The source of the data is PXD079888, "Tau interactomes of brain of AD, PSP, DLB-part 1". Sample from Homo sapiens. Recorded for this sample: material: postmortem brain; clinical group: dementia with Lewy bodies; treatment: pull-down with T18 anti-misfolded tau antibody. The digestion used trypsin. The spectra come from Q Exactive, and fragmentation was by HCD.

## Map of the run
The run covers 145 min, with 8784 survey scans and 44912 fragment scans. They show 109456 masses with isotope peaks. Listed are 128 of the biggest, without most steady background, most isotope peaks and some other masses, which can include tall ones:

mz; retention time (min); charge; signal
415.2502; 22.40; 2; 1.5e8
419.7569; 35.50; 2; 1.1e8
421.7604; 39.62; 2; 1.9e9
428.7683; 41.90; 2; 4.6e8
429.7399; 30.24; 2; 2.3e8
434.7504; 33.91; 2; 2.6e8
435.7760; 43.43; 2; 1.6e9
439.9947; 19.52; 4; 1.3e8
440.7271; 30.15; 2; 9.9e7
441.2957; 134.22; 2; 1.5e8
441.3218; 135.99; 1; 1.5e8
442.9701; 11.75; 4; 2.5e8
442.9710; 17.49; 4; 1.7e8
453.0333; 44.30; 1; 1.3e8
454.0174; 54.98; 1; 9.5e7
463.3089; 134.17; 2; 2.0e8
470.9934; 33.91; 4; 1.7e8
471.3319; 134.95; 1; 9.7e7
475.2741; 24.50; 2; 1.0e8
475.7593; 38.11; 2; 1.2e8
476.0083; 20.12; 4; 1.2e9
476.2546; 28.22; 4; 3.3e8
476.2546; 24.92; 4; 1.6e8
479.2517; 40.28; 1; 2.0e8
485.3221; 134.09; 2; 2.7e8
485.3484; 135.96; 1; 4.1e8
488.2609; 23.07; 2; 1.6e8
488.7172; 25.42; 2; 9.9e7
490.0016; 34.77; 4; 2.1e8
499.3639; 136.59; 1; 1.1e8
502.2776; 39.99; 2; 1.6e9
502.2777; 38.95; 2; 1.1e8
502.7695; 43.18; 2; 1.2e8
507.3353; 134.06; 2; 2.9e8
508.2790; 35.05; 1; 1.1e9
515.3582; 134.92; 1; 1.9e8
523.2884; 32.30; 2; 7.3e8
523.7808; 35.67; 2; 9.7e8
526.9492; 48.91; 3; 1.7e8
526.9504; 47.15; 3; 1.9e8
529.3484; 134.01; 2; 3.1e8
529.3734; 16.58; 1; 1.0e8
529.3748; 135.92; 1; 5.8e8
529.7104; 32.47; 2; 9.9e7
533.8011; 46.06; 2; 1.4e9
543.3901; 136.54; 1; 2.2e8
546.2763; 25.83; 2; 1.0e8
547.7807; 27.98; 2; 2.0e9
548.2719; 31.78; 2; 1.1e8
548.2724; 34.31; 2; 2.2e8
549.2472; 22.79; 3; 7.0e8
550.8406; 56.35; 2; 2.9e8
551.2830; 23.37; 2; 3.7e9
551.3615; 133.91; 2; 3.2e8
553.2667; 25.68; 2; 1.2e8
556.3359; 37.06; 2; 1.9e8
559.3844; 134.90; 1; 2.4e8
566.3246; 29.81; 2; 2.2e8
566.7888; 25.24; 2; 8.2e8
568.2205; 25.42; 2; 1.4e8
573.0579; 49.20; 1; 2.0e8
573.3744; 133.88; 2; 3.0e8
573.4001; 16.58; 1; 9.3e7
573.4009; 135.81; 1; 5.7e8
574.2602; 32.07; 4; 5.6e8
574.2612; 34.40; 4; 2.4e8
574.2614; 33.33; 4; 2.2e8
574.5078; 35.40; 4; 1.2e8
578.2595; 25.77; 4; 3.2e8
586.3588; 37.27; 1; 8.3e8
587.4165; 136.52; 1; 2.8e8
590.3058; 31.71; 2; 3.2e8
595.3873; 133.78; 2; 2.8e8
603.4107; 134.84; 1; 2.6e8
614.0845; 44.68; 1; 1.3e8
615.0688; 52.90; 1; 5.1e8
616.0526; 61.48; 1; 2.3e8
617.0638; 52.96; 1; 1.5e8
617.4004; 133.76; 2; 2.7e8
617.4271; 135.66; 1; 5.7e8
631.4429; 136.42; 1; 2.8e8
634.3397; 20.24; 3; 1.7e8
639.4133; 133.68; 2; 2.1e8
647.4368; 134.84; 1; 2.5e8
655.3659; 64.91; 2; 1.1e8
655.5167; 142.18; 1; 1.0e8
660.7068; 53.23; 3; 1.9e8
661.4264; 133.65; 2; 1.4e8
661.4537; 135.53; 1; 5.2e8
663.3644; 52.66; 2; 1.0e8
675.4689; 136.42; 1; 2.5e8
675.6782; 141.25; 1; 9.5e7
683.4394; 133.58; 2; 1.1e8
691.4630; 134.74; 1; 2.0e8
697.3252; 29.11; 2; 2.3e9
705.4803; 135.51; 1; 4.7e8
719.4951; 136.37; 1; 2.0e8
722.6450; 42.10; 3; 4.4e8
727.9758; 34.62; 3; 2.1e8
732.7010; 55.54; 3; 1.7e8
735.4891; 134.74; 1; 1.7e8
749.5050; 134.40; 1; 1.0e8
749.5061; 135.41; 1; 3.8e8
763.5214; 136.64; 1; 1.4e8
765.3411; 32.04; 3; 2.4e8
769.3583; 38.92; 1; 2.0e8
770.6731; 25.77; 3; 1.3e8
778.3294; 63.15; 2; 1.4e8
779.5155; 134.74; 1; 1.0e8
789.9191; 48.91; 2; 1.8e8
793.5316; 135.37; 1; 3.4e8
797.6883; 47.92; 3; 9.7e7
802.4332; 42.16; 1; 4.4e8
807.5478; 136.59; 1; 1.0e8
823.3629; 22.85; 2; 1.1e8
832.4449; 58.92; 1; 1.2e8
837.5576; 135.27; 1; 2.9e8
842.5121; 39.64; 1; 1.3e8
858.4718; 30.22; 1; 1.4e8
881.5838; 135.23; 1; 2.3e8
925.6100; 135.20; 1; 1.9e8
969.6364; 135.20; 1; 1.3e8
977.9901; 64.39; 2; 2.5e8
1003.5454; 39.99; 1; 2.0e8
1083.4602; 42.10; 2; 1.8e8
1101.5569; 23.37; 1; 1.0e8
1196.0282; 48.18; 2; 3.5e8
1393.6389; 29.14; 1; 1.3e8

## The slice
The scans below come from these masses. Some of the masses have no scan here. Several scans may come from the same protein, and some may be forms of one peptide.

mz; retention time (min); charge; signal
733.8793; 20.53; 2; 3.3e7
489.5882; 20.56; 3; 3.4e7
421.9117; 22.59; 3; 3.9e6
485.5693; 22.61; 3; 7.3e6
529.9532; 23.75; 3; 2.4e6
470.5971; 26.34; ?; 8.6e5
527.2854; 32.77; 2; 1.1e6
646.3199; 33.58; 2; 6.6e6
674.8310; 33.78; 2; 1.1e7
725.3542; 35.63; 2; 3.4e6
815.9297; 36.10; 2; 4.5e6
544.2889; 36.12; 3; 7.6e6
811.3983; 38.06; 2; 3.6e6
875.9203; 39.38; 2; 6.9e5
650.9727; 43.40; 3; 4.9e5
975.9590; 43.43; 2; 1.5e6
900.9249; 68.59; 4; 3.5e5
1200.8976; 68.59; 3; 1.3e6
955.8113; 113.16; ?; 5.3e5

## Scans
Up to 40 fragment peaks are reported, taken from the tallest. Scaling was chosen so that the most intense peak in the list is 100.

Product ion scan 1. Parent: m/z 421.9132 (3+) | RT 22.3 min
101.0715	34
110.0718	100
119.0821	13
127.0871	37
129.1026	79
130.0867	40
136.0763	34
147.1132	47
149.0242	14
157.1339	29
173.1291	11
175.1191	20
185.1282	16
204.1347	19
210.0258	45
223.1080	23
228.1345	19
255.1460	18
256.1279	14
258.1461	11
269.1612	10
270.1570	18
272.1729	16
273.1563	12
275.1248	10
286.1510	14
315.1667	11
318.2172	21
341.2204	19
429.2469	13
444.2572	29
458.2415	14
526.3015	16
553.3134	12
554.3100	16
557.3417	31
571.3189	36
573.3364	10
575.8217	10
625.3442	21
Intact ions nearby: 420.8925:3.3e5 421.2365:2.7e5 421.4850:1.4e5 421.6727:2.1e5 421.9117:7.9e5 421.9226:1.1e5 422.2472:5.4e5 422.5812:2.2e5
Assigned peaks: y1 +K 147.1132; y4 +PGQ 429.2469; y5 +P 526.3015; y12(2+) 575.8217; b2 +IA 185.1282; y1-18 129.1026; y1-17 130.0867; y2-17 258.1461; y3-17 315.1667; a2 157.1339; imm Q 101.0715
Matches:
* IATPRGAAPPGQK (prob. 0.90)
From: Microtubule-associated protein tau (MAPT, P10636)

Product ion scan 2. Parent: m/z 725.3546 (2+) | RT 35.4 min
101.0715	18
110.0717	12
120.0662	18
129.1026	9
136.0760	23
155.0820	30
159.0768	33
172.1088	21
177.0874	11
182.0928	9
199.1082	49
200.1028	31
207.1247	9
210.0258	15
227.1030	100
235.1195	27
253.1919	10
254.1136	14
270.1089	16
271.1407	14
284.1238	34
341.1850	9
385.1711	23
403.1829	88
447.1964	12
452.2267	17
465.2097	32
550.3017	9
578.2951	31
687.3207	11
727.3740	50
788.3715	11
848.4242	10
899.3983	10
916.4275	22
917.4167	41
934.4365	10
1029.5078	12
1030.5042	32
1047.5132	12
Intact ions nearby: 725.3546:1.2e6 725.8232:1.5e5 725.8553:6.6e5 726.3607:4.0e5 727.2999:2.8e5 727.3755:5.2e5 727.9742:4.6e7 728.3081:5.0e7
Assigned peaks: y1 +T 120.0662; y2 +G 177.0874; y4 +PE 403.1829; b2 +QA 200.1028; b3 +A 271.1407; b9 934.4365; b10 +I 1047.5132; y2-18 159.0768; y4-18 385.1711; b2-18 182.0928; b3-17 254.1136; b5-18 452.2267; b7-17 687.3207; b8-17 788.3715; b9-18 916.4275; b9-17 917.4167; b10-18 1029.5078; b10-17 1030.5042; a1 101.0715; a2 172.1088; PE-28 internal 199.1082; PH-28 internal 207.1247; PE internal 227.1030; PH internal 235.1195; PEG internal 284.1238; PHTE internal 465.2097; PHTEI internal 578.2951; imm H 110.0717
Matches:
* QAAAQPHTEIPEGT (prob. 0.90)
From: Microtubule-associated protein tau (MAPT, P10636)

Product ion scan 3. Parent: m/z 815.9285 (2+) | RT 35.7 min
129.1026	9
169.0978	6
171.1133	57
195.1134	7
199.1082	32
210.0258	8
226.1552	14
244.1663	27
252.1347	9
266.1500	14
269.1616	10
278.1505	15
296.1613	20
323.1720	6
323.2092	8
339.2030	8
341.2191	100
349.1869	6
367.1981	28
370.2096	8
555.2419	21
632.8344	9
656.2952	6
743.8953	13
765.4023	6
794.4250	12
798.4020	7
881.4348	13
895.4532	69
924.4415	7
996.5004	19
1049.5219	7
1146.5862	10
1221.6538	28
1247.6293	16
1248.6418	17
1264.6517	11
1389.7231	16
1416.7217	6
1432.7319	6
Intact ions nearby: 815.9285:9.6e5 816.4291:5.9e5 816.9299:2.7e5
Assigned peaks: y2 +PK 244.1663; y3 +P 341.2191; y8 798.4020; y9 +P 895.4532; y10 +T 996.5004; y12 +PK[+43.0058] 1264.6517; y12(2+) 632.8344; y15(2+) +PPA 765.4023; b2 +TP 199.1082; b3 +P 296.1613; b4 +A 367.1981; y1-18 129.1026; y2-18 226.1552; y3-18 323.2092; y12-17 1247.6293; b3-18 278.1505; b4-18 349.1869; a2 171.1133; a4 339.2030; PA internal 169.0978; PP internal 195.1134; PPA internal 266.1500; PK[+43.0058] internal 269.1616; PK[+43.0058]T internal 370.2096; PPSSGE internal 555.2419; y12-17 iso1 1248.6418
Matches:
* TPPAPK[+43.0058]TPPSSGEPPK (prob. 0.90)
From: Microtubule-associated protein tau (MAPT, P10636)

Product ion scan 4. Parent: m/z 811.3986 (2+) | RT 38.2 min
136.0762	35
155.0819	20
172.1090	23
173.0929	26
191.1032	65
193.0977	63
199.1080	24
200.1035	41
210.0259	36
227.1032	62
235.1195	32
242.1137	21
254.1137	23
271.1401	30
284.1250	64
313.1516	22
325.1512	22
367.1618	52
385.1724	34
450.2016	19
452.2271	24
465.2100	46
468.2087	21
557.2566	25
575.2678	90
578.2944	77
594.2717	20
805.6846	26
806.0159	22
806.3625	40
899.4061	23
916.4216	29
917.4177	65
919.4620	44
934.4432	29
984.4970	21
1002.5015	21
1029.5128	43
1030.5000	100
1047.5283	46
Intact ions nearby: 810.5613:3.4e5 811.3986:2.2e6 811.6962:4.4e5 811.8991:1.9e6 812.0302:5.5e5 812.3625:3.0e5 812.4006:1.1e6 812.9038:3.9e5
Against scan 2, this peptide measures about 172.09 Da heavier. Recurring here: that scan's b2, b3, b9 and b10. Moved by the same mass: scan 2's y4 to 575.2678 (y6 here).
Assigned peaks: y2 +TA 191.1032; y6 575.2678; b2 +QA 200.1035; b3 +A 271.1401; b9 934.4432; b10 +I 1047.5283; y2-18 173.0929; y6-18 557.2566; b3-17 254.1137; b4-17 325.1512; b5-18 452.2271; b9-18 916.4216; b9-17 917.4177; b10-18 1029.5128; b10-17 1030.5000; a2 172.1090; PE-28 internal 199.1080; PE internal 227.1032; PH internal 235.1195; PEG internal 284.1250; PEGT internal 385.1724; PHTE internal 465.2100; PHTEI internal 578.2944
Matches:
* QAAAQPHTEIPEGTTA (prob. 0.90)
From: Microtubule-associated protein tau (MAPT, P10636)

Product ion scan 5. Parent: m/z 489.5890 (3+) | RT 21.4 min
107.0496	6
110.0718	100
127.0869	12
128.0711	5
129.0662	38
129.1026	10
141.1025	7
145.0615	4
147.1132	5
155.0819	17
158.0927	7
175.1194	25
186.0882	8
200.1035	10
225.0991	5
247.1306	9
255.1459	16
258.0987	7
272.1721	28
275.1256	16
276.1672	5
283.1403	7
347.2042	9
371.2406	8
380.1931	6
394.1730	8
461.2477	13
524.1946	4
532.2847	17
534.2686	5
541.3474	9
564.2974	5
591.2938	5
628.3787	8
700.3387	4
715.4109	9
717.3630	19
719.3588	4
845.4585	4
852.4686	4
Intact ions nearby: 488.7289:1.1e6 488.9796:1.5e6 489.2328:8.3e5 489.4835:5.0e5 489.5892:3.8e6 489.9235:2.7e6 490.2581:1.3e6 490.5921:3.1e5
Assigned peaks: -
Matches: no confident match

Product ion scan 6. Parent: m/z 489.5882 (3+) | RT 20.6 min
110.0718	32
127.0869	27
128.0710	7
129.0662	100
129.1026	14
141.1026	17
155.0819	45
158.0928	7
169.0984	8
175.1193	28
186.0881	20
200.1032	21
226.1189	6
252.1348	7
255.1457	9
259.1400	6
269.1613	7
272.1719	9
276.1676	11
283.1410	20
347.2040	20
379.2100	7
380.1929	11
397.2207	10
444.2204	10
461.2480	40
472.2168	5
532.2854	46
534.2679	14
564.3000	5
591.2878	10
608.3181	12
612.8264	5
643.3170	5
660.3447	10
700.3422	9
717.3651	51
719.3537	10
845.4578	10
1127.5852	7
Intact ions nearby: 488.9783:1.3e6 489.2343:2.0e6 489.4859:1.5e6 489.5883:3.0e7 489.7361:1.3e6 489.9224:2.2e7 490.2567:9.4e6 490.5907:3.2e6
Assigned peaks: -
Matches: not identified

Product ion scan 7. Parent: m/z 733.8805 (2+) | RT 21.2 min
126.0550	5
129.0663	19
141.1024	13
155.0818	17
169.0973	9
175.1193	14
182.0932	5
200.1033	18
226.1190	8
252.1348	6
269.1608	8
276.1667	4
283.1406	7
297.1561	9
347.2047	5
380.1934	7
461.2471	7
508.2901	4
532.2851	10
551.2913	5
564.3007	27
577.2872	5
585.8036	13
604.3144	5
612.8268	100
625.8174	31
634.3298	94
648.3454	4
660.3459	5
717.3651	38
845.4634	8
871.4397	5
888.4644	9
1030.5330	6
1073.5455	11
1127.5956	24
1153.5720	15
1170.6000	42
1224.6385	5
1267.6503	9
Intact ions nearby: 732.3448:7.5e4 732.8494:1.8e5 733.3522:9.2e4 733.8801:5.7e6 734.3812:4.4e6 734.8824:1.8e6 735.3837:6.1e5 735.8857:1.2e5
Assigned peaks: y1 +R 175.1193; y2 +T 276.1667; y3 +A 347.2047; y4 +N 461.2471; y5 +A 532.2851; y6 +Q 660.3459; y7 +G 717.3651; y8 +K[+43.0058] 888.4644; y10 +GQ 1073.5455; y11 +P 1170.6000; y11(2+) 585.8036; y12 +P 1267.6503; y12(2+) 634.3298; b2 +GA 129.0663; b3 +A 200.1033; b4 +P 297.1561; y8-17 871.4397; y11-17 1153.5720; y11-17(2+) 577.2872; y12-17(2+) 625.8174; b3-18 182.0932; a4 269.1608; AP-28 internal 141.1024; PG internal 155.0818; AP internal 169.0973; PPG internal 252.1348; PGQ internal 283.1406; PPGQ internal 380.1934; PPGQK[+43.0058] internal 551.2913
Matches:
* GAAPPGQK[+43.0058]GQANATR (prob. 0.90)
From: Microtubule-associated protein tau (MAPT, P10636)

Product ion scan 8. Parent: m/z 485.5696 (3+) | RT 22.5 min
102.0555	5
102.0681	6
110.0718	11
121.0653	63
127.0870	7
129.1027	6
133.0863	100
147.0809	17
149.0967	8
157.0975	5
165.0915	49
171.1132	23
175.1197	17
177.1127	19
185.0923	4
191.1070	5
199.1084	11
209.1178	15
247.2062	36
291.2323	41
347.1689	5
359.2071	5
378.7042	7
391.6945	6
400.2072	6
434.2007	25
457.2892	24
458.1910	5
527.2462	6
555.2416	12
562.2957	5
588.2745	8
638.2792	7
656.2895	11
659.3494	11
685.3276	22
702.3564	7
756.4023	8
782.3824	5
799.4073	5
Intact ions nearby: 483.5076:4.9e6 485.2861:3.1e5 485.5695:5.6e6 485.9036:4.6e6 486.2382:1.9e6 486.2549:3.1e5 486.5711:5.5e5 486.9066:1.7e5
Assigned peaks: y1 +R 175.1197; y3 +GD 347.1689; y4 +S 434.2007; y6 +PK[+43.0058] 702.3564; y7 +P 799.4073; y7(2+) 400.2072; b2 +TP 199.1084; b6 527.2462; b7 +E 656.2895; y5-17 588.2745; y6-17 685.3276; y7-17 782.3824; y7-17(2+) 391.6945; b7-18 638.2792; a2 171.1132; PSSGE internal 458.1910; PPSSGE internal 555.2416; imm E 102.0555
Matches:
* TPPSSGEPPK[+43.0058]SGDR (prob. 0.90)
From: Microtubule-associated protein tau (MAPT, P10636)

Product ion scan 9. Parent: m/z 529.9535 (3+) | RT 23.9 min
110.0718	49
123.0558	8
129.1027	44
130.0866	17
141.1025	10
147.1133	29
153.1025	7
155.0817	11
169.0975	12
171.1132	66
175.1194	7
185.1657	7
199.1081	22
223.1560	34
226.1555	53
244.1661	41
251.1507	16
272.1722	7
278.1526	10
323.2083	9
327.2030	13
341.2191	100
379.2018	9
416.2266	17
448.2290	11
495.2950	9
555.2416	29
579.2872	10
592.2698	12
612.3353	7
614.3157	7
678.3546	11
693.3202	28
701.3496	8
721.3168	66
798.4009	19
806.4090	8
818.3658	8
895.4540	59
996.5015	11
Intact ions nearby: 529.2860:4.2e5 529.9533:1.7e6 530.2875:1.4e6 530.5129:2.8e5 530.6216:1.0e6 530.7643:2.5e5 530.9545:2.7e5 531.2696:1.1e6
Compared with scan 3, this peptide measures about 43.00 Da lighter. The peaks in common include scan 3's b2, y2, y3, y8, y9 and y10.
Assigned peaks: y1 +K 147.1133; y2 +P 244.1661; y3 +P 341.2191; y3(2+) 171.1132; y6 +SGE 614.3157; y7 +S 701.3496; y8 +P 798.4009; y9 +P 895.4540; y9(2+) 448.2290; y10 +T 996.5015; b2 +TP 199.1081; y1-18 129.1027; y1-17 130.0866; y2-18 226.1555; y3-18 323.2083; b3-18 278.1526; PA-28 internal 141.1025; PA internal 169.0975; PKT internal 327.2030; PAPKT internal 495.2950; PPSSGE internal 555.2416
Matches:
* TPPAPKTPPSSGEPPK (prob. 0.99)
From: Microtubule-associated protein tau (MAPT, P10636)

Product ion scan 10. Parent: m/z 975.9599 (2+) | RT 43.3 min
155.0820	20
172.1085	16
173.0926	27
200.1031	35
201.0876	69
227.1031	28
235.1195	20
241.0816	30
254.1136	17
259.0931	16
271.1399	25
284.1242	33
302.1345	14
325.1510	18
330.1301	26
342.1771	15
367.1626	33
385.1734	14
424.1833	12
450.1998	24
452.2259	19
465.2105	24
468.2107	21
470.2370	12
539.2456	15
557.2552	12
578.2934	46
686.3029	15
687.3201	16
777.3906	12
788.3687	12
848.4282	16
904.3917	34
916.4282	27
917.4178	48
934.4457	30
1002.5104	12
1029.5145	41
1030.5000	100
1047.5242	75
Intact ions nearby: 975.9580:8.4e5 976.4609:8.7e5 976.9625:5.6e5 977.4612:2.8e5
Compared with scan 4, the neutral mass is about 329.12 Da heavier. Recurring here: scan 4's b2, b3, b9 and b10. Shifted by that mass: that scan's y6 to 904.3917 (y9 here).
Assigned peaks: y9 904.3917; b2 +QA 200.1031; b3 +A 271.1399; b4 +A 342.1771; b5 +Q 470.2370; b9 934.4457; b10 +I 1047.5242; y2-18 201.0876; y3-18 330.1301; b3-17 254.1136; b4-17 325.1510; b5-18 452.2259; b7-17 687.3201; b8-17 788.3687; b9-18 916.4282; b9-17 917.4178; b10-18 1029.5145; b10-17 1030.5000; a2 172.1085; TA-18 internal 155.0820; TA internal 173.0926; PE internal 227.1031; PH internal 235.1195; EE-18 internal 241.0816; EE internal 259.0931; PEG internal 284.1242; TAE internal 302.1345; PEGT internal 385.1734; PHTE internal 465.2105; PEGTTA internal 557.2552; PHTEI internal 578.2934
Matches:
* QAAAQPHTEIPEGTTAEEA (prob. 0.90)
From: Microtubule-associated protein tau (MAPT, P10636)

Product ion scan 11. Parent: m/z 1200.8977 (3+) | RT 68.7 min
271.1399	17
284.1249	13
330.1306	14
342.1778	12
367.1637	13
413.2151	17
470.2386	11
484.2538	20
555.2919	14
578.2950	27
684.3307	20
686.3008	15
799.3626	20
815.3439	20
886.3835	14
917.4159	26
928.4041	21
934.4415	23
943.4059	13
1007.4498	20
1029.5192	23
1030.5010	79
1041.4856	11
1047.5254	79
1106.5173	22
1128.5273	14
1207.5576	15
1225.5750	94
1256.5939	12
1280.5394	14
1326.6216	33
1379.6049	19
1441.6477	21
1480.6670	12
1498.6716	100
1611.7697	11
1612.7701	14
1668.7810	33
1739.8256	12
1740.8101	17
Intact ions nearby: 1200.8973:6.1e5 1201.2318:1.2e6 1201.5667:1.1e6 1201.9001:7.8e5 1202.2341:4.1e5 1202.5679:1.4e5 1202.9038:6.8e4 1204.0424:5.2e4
Against scan 10, the neutral mass is about 1649.77 Da heavier. Recurring here: that scan's b3, b4, b5, b9 and b10.
Assigned peaks: y4 413.2151; y5 +A 484.2538; y6 +A 555.2919; y7 +E 684.3307; y8 +D 799.3626; y9 +E 928.4041; y10 +L 1041.4856; y11 +S 1128.5273; y12 +P 1225.5750; y13 +T 1326.6216; y14 +D 1441.6477; y15 +G 1498.6716; y16 +I 1611.7697; y17 +G 1668.7810; y18 +A 1739.8256; b3 +QAA 271.1399; b4 +A 342.1778; b5 +Q 470.2386; b9 934.4415; b10 +I 1047.5254; y12-18 1207.5576; y15-18 1480.6670; b9-17 917.4159; b10-18 1029.5192; b10-17 1030.5010; b12-17 1256.5939; PEG internal 284.1249; AEE internal 330.1306; PHTEI internal 578.2950; y16 iso1 1612.7701
Matches:
* QAAAQPHTEIPEGTTAEEAGIGDTPSLEDEAAGHVT (prob. 0.99)
From: Microtubule-associated protein tau (MAPT, P10636)

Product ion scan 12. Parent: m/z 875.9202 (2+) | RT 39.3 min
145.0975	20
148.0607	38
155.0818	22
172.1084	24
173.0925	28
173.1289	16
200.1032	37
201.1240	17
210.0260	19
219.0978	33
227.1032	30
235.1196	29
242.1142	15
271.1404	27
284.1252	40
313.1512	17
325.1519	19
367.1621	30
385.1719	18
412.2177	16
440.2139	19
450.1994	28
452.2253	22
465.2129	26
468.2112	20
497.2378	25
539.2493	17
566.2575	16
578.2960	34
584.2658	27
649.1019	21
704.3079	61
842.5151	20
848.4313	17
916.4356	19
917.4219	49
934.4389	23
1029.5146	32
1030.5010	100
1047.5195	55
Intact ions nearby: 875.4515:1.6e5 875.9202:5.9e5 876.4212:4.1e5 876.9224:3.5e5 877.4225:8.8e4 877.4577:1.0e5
Compared with scan 4, the neutral mass is about 129.04 Da heavier. The peaks in common include that scan's b2, b3, b9 and b10. Moved by the same mass: that scan's y6 to 704.3079 (y7 here).
Assigned peaks: y1 +E 148.0607; y2 +A 219.0978; y7 704.3079; b2 +QA 200.1032; b3 +A 271.1404; b9 934.4389; b10 +I 1047.5195; b4-17 325.1519; b5-18 452.2253; b9-18 916.4356; b10-18 1029.5146; b10-17 1030.5010; a2 172.1084; TA-28 internal 145.0975; TA-18 internal 155.0818; TA internal 173.0925; PE internal 227.1032; PH internal 235.1196; PEG internal 284.1252; PEGT internal 385.1719; PHTE internal 465.2129; PHTEI internal 578.2960
Matches:
* QAAAQPHTEIPEGTTAE (prob. 0.90)
From: Microtubule-associated protein tau (MAPT, P10636)

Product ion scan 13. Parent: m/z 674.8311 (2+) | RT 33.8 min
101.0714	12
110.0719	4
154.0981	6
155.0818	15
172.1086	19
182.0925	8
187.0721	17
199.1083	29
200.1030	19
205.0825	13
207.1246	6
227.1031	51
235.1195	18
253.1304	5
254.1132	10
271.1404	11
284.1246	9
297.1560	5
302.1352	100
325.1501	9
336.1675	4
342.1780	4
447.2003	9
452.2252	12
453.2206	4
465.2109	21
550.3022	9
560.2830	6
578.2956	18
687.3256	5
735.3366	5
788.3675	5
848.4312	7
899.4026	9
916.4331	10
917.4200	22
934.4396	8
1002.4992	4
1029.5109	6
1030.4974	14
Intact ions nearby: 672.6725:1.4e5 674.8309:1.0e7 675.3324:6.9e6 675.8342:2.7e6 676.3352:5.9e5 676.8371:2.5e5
Compared with scan 2, the neutral mass is about 101.05 Da lighter. The peaks in common include scan 2's b2, b3 and b9. Moved by the same mass: that scan's y4 to 302.1352 (y3 here).
Assigned peaks: y2 +EG 205.0825; y3 +P 302.1352; b2 +QA 200.1030; b3 +A 271.1404; b4 +A 342.1780; b9 934.4396; y2-18 187.0721; y3-18 284.1246; b2-18 182.0925; b3-18 253.1304; b3-17 254.1132; b4-17 325.1501; b5-18 452.2252; b7-17 687.3256; b8-17 788.3675; b9-18 916.4331; b9-17 917.4200; b10-18 1029.5109; b10-17 1030.4974; a1 101.0714; a2 172.1086; PE-28 internal 199.1083; PH-28 internal 207.1246; PE internal 227.1031; PH internal 235.1195; AQP internal 297.1560; PHT internal 336.1675; PHTE internal 465.2109; PHTEI internal 578.2956; imm H 110.0719
Matches:
* QAAAQPHTEIPEG (prob. 0.99)
From: Microtubule-associated protein tau (MAPT, P10636)

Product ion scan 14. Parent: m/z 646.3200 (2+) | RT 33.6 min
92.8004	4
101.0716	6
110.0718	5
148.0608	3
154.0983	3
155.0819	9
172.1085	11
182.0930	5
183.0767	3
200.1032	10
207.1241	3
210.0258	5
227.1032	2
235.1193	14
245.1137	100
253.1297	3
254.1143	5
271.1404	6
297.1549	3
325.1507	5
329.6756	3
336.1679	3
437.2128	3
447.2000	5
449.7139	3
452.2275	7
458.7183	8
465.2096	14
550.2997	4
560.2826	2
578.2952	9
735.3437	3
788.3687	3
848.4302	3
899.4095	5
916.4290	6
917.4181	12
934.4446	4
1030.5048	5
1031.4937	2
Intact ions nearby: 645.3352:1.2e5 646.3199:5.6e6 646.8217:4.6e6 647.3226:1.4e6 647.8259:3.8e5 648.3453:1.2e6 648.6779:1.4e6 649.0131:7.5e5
Compared with scan 13, the neutral mass is about 57.02 Da lighter. Recurring here: scan 13's b2, b3 and b9. Shifted by that mass: that scan's y2 to 148.0608 (y1 here), y3 to 245.1137 (y2 here).
Assigned peaks: y1 +E 148.0608; y2 +P 245.1137; b2 +QA 200.1032; b3 +A 271.1404; b9 934.4446; y2-18 227.1032; b2-18 182.0930; b2-17 183.0767; b3-18 253.1297; b3-17 254.1143; b4-17 325.1507; b5-18 452.2275; b8-17 788.3687; b9-18 916.4290; b9-17 917.4181; b9-18(2+) 458.7183; b10-17 1030.5048; a1 101.0716; a2 172.1085; PH-28 internal 207.1241; PH internal 235.1193; AQP internal 297.1549; PHT internal 336.1679; PHTE internal 465.2096; PHTEI internal 578.2952; imm H 110.0718
Matches:
* QAAAQPHTEIPE (prob. 0.90)
From: Microtubule-associated protein tau (MAPT, P10636)

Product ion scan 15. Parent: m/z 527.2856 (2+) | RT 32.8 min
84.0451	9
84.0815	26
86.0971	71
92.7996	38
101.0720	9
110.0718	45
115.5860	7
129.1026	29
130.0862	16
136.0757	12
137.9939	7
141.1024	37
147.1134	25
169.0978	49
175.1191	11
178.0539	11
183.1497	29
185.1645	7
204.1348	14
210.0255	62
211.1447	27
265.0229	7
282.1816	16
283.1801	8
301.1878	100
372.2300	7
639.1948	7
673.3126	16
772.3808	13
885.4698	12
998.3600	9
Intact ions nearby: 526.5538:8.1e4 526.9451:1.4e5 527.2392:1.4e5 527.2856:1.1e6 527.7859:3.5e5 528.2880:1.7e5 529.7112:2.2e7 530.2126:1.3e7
Assigned peaks: y1 +K 147.1134; y2 +G 204.1348; y3 +P 301.1878; y7 673.3126; y8 +V 772.3808; y9 +L 885.4698; b2 +AP 169.0978; b3 +L 282.1816; y1-18 129.1026; y1-17 130.0862; a2 141.1024; PL-28 internal 183.1497; PL internal 211.1447; imm E-18 84.0451; imm K-17 84.0815; imm L/I 86.0971
Matches:
* APLVDEGAPGK (prob. 0.99)
From: Microtubule-associated protein tau (MAPT, P10636)

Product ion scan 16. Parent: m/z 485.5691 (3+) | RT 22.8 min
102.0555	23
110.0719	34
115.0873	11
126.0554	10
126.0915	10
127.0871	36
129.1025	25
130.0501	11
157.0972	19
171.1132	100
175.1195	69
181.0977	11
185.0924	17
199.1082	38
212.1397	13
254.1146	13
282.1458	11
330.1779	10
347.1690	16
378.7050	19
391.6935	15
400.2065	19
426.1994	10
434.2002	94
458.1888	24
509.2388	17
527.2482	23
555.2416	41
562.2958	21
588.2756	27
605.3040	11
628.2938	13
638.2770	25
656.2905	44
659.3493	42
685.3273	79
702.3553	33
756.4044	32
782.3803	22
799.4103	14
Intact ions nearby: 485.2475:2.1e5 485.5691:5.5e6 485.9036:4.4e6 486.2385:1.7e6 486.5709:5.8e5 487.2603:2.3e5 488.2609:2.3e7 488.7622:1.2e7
The same precursor as scan 8 and at about the same time. The peaks in common include that scan's b6, b7, y1, y3, y4, y6, y7 and y7(2+).
Assigned peaks: y1 +R 175.1195; y3 +GD 347.1690; y4 +S 434.2002; y5 +K[+43.0058] 605.3040; y6 +P 702.3553; y7 +P 799.4103; y7(2+) 400.2065; b2 +TP 199.1082; b6 527.2482; b7 +E 656.2905; y5-17 588.2756; y6-17 685.3273; y7-17 782.3803; y7-17(2+) 391.6935; b2-18 181.0977; b6-18 509.2388; b7-18 638.2770; a2 171.1132; a7 628.2938; PS-28 internal 157.0972; PS internal 185.0924; PPS internal 282.1458; PPSSG internal 426.1994; PSSGE internal 458.1888; PPSSGE internal 555.2416; imm E 102.0555
Matches:
* TPPSSGEPPK[+43.0058]SGDR (prob. 0.90)
From: Microtubule-associated protein tau (MAPT, P10636)

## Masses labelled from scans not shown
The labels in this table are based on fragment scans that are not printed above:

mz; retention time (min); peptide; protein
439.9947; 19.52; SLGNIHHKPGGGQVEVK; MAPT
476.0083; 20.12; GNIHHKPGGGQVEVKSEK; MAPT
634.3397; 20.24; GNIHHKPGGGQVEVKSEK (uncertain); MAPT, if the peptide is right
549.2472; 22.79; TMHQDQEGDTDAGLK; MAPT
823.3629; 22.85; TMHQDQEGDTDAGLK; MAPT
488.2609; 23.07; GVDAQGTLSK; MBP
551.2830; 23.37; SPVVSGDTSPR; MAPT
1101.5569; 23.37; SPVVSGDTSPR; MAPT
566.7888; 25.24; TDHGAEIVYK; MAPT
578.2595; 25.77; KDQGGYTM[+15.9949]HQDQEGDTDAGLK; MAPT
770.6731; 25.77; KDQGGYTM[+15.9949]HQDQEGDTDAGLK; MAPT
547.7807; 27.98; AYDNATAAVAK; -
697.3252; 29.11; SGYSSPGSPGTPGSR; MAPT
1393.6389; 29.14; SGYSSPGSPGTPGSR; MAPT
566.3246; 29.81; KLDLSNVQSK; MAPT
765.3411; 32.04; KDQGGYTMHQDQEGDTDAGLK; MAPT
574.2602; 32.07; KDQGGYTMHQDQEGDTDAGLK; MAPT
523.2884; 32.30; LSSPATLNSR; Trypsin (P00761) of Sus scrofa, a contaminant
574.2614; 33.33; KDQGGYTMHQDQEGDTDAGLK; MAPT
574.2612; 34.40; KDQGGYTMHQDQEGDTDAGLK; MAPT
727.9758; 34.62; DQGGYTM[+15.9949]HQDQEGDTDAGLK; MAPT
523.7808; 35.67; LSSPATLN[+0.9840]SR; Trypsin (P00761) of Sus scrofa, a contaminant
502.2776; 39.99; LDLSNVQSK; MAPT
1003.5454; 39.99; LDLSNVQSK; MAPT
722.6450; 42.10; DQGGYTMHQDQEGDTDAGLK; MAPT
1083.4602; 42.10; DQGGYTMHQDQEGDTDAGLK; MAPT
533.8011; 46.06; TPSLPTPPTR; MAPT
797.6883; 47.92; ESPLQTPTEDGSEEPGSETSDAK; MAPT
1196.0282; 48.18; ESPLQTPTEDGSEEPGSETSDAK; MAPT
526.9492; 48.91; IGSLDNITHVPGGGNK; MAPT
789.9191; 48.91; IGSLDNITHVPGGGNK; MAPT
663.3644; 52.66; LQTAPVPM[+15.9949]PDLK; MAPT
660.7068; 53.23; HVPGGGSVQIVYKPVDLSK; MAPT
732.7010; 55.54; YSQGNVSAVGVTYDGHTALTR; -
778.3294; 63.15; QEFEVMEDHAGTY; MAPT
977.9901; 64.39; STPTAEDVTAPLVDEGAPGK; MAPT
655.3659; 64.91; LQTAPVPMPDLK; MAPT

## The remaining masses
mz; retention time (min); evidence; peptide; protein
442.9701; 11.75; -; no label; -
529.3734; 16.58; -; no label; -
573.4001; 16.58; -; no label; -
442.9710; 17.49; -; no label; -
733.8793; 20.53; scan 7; GAAPPGQK[+43.0058]GQANATR; MAPT
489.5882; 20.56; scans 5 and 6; no label; -
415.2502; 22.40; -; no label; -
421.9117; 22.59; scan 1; IATPRGAAPPGQK; MAPT
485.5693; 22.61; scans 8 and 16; TPPSSGEPPK[+43.0058]SGDR; MAPT
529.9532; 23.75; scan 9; TPPAPKTPPSSGEPPK; MAPT
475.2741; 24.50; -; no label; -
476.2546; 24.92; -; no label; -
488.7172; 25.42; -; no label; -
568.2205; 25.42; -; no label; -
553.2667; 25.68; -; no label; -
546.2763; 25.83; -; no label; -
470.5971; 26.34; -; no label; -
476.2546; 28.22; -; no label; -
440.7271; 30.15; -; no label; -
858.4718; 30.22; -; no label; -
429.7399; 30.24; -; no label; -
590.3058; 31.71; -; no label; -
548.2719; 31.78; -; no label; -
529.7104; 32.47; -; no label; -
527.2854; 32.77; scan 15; APLVDEGAPGK; MAPT
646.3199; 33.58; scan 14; QAAAQPHTEIPE; MAPT
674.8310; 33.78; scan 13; QAAAQPHTEIPEG; MAPT
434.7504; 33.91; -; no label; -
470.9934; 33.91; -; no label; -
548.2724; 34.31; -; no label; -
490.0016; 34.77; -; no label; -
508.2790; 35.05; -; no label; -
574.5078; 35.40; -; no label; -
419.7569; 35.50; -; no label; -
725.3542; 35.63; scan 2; QAAAQPHTEIPEGT; MAPT
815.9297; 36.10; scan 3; TPPAPK[+43.0058]TPPSSGEPPK; MAPT
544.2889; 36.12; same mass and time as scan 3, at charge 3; TPPAPK[+43.0058]TPPSSGEPPK; MAPT
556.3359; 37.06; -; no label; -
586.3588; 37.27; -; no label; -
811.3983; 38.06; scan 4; QAAAQPHTEIPEGTTA; MAPT
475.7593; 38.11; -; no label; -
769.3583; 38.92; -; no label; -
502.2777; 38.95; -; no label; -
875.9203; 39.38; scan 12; QAAAQPHTEIPEGTTAE; MAPT
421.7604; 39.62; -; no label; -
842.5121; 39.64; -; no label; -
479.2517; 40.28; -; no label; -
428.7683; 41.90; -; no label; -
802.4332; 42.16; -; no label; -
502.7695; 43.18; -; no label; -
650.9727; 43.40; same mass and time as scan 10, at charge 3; QAAAQPHTEIPEGTTAEEA; MAPT
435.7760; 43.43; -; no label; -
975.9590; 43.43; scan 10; QAAAQPHTEIPEGTTAEEA; MAPT
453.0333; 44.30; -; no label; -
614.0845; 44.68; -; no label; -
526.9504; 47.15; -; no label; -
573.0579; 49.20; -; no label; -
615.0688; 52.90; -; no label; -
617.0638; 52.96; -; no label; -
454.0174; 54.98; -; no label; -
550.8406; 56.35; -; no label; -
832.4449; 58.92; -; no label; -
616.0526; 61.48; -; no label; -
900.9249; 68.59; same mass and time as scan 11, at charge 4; QAAAQPHTEIPEGTTAEEAGIGDTPSLEDEAAGHVT; MAPT
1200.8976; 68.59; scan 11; QAAAQPHTEIPEGTTAEEAGIGDTPSLEDEAAGHVT; MAPT
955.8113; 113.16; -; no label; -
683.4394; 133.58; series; likely a PEG-type polymer or detergent, one of a series with steps of C2H4O; -
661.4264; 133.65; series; likely a PEG-type polymer or detergent, one of a series with steps of C2H4O; -
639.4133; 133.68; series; likely a PEG-type polymer or detergent, one of a series with steps of C2H4O; -
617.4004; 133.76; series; likely a PEG-type polymer or detergent, one of a series with steps of C2H4O; -
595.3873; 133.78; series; likely a PEG-type polymer or detergent, one of a series with steps of C2H4O; -
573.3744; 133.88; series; likely a PEG-type polymer or detergent, one of a series with steps of C2H4O; -
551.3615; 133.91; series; likely a PEG-type polymer or detergent, one of a series with steps of C2H4O; -
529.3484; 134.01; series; likely a PEG-type polymer or detergent, one of a series with steps of C2H4O; -
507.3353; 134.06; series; likely a PEG-type polymer or detergent, one of a series with steps of C2H4O; -
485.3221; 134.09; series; likely a PEG-type polymer or detergent, one of a series with steps of C2H4O; -
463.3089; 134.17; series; likely a PEG-type polymer or detergent, one of a series with steps of C2H4O; -
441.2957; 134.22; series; likely a PEG-type polymer or detergent, one of a series with steps of C2H4O; -
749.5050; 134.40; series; likely a PEG-type polymer or detergent, one of a series with steps of C2H4O; -
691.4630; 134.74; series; likely a PEG-type polymer or detergent, one of a series with steps of C2H4O; -
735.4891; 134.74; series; likely a PEG-type polymer or detergent, one of a series with steps of C2H4O; -
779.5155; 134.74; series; likely a PEG-type polymer or detergent, one of a series with steps of C2H4O; -
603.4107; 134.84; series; likely a PEG-type polymer or detergent, one of a series with steps of C2H4O; -
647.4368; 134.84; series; likely a PEG-type polymer or detergent, one of a series with steps of C2H4O; -
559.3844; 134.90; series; likely a PEG-type polymer or detergent, one of a series with steps of C2H4O; -
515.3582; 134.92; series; likely a PEG-type polymer or detergent, one of a series with steps of C2H4O; -
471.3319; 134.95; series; likely a PEG-type polymer or detergent, one of a series with steps of C2H4O; -
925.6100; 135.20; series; likely a PEG-type polymer or detergent, one of a series with steps of C2H4O; -
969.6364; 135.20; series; likely a PEG-type polymer or detergent, one of a series with steps of C2H4O; -
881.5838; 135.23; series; likely a PEG-type polymer or detergent, one of a series with steps of C2H4O; -
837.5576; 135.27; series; likely a PEG-type polymer or detergent, one of a series with steps of C2H4O; -
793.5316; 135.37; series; likely a PEG-type polymer or detergent, one of a series with steps of C2H4O; -
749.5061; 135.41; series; likely a PEG-type polymer or detergent, one of a series with steps of C2H4O; -
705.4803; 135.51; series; likely a PEG-type polymer or detergent, one of a series with steps of C2H4O; -
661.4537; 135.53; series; likely a PEG-type polymer or detergent, one of a series with steps of C2H4O; -
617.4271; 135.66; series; likely a PEG-type polymer or detergent, one of a series with steps of C2H4O; -
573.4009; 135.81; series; likely a PEG-type polymer or detergent, one of a series with steps of C2H4O; -
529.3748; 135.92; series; likely a PEG-type polymer or detergent, one of a series with steps of C2H4O; -
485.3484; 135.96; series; likely a PEG-type polymer or detergent, one of a series with steps of C2H4O; -
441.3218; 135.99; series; likely a PEG-type polymer or detergent, one of a series with steps of C2H4O; -
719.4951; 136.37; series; likely a PEG-type polymer or detergent, one of a series with steps of C2H4O; -
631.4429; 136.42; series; likely a PEG-type polymer or detergent, one of a series with steps of C2H4O; -
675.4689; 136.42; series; likely a PEG-type polymer or detergent, one of a series with steps of C2H4O; -
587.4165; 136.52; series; likely a PEG-type polymer or detergent, one of a series with steps of C2H4O; -
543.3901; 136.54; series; likely a PEG-type polymer or detergent, one of a series with steps of C2H4O; -
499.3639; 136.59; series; likely a PEG-type polymer or detergent, one of a series with steps of C2H4O; -
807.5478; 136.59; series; likely a PEG-type polymer or detergent, one of a series with steps of C2H4O; -
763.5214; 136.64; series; likely a PEG-type polymer or detergent, one of a series with steps of C2H4O; -
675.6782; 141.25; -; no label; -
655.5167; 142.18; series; likely a PEG-type polymer or detergent, one of a series with steps of C2H4O; -

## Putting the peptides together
- Scans 1, 2, 3, 4, 7, 8, 9, 10, 11, 12, 13, 14, 15 and 16: 12 peptides of Microtubule-associated protein tau (MAPT, P10636). These scans cover residues 77-123, 468-487 and 492-511 of its 758 residues.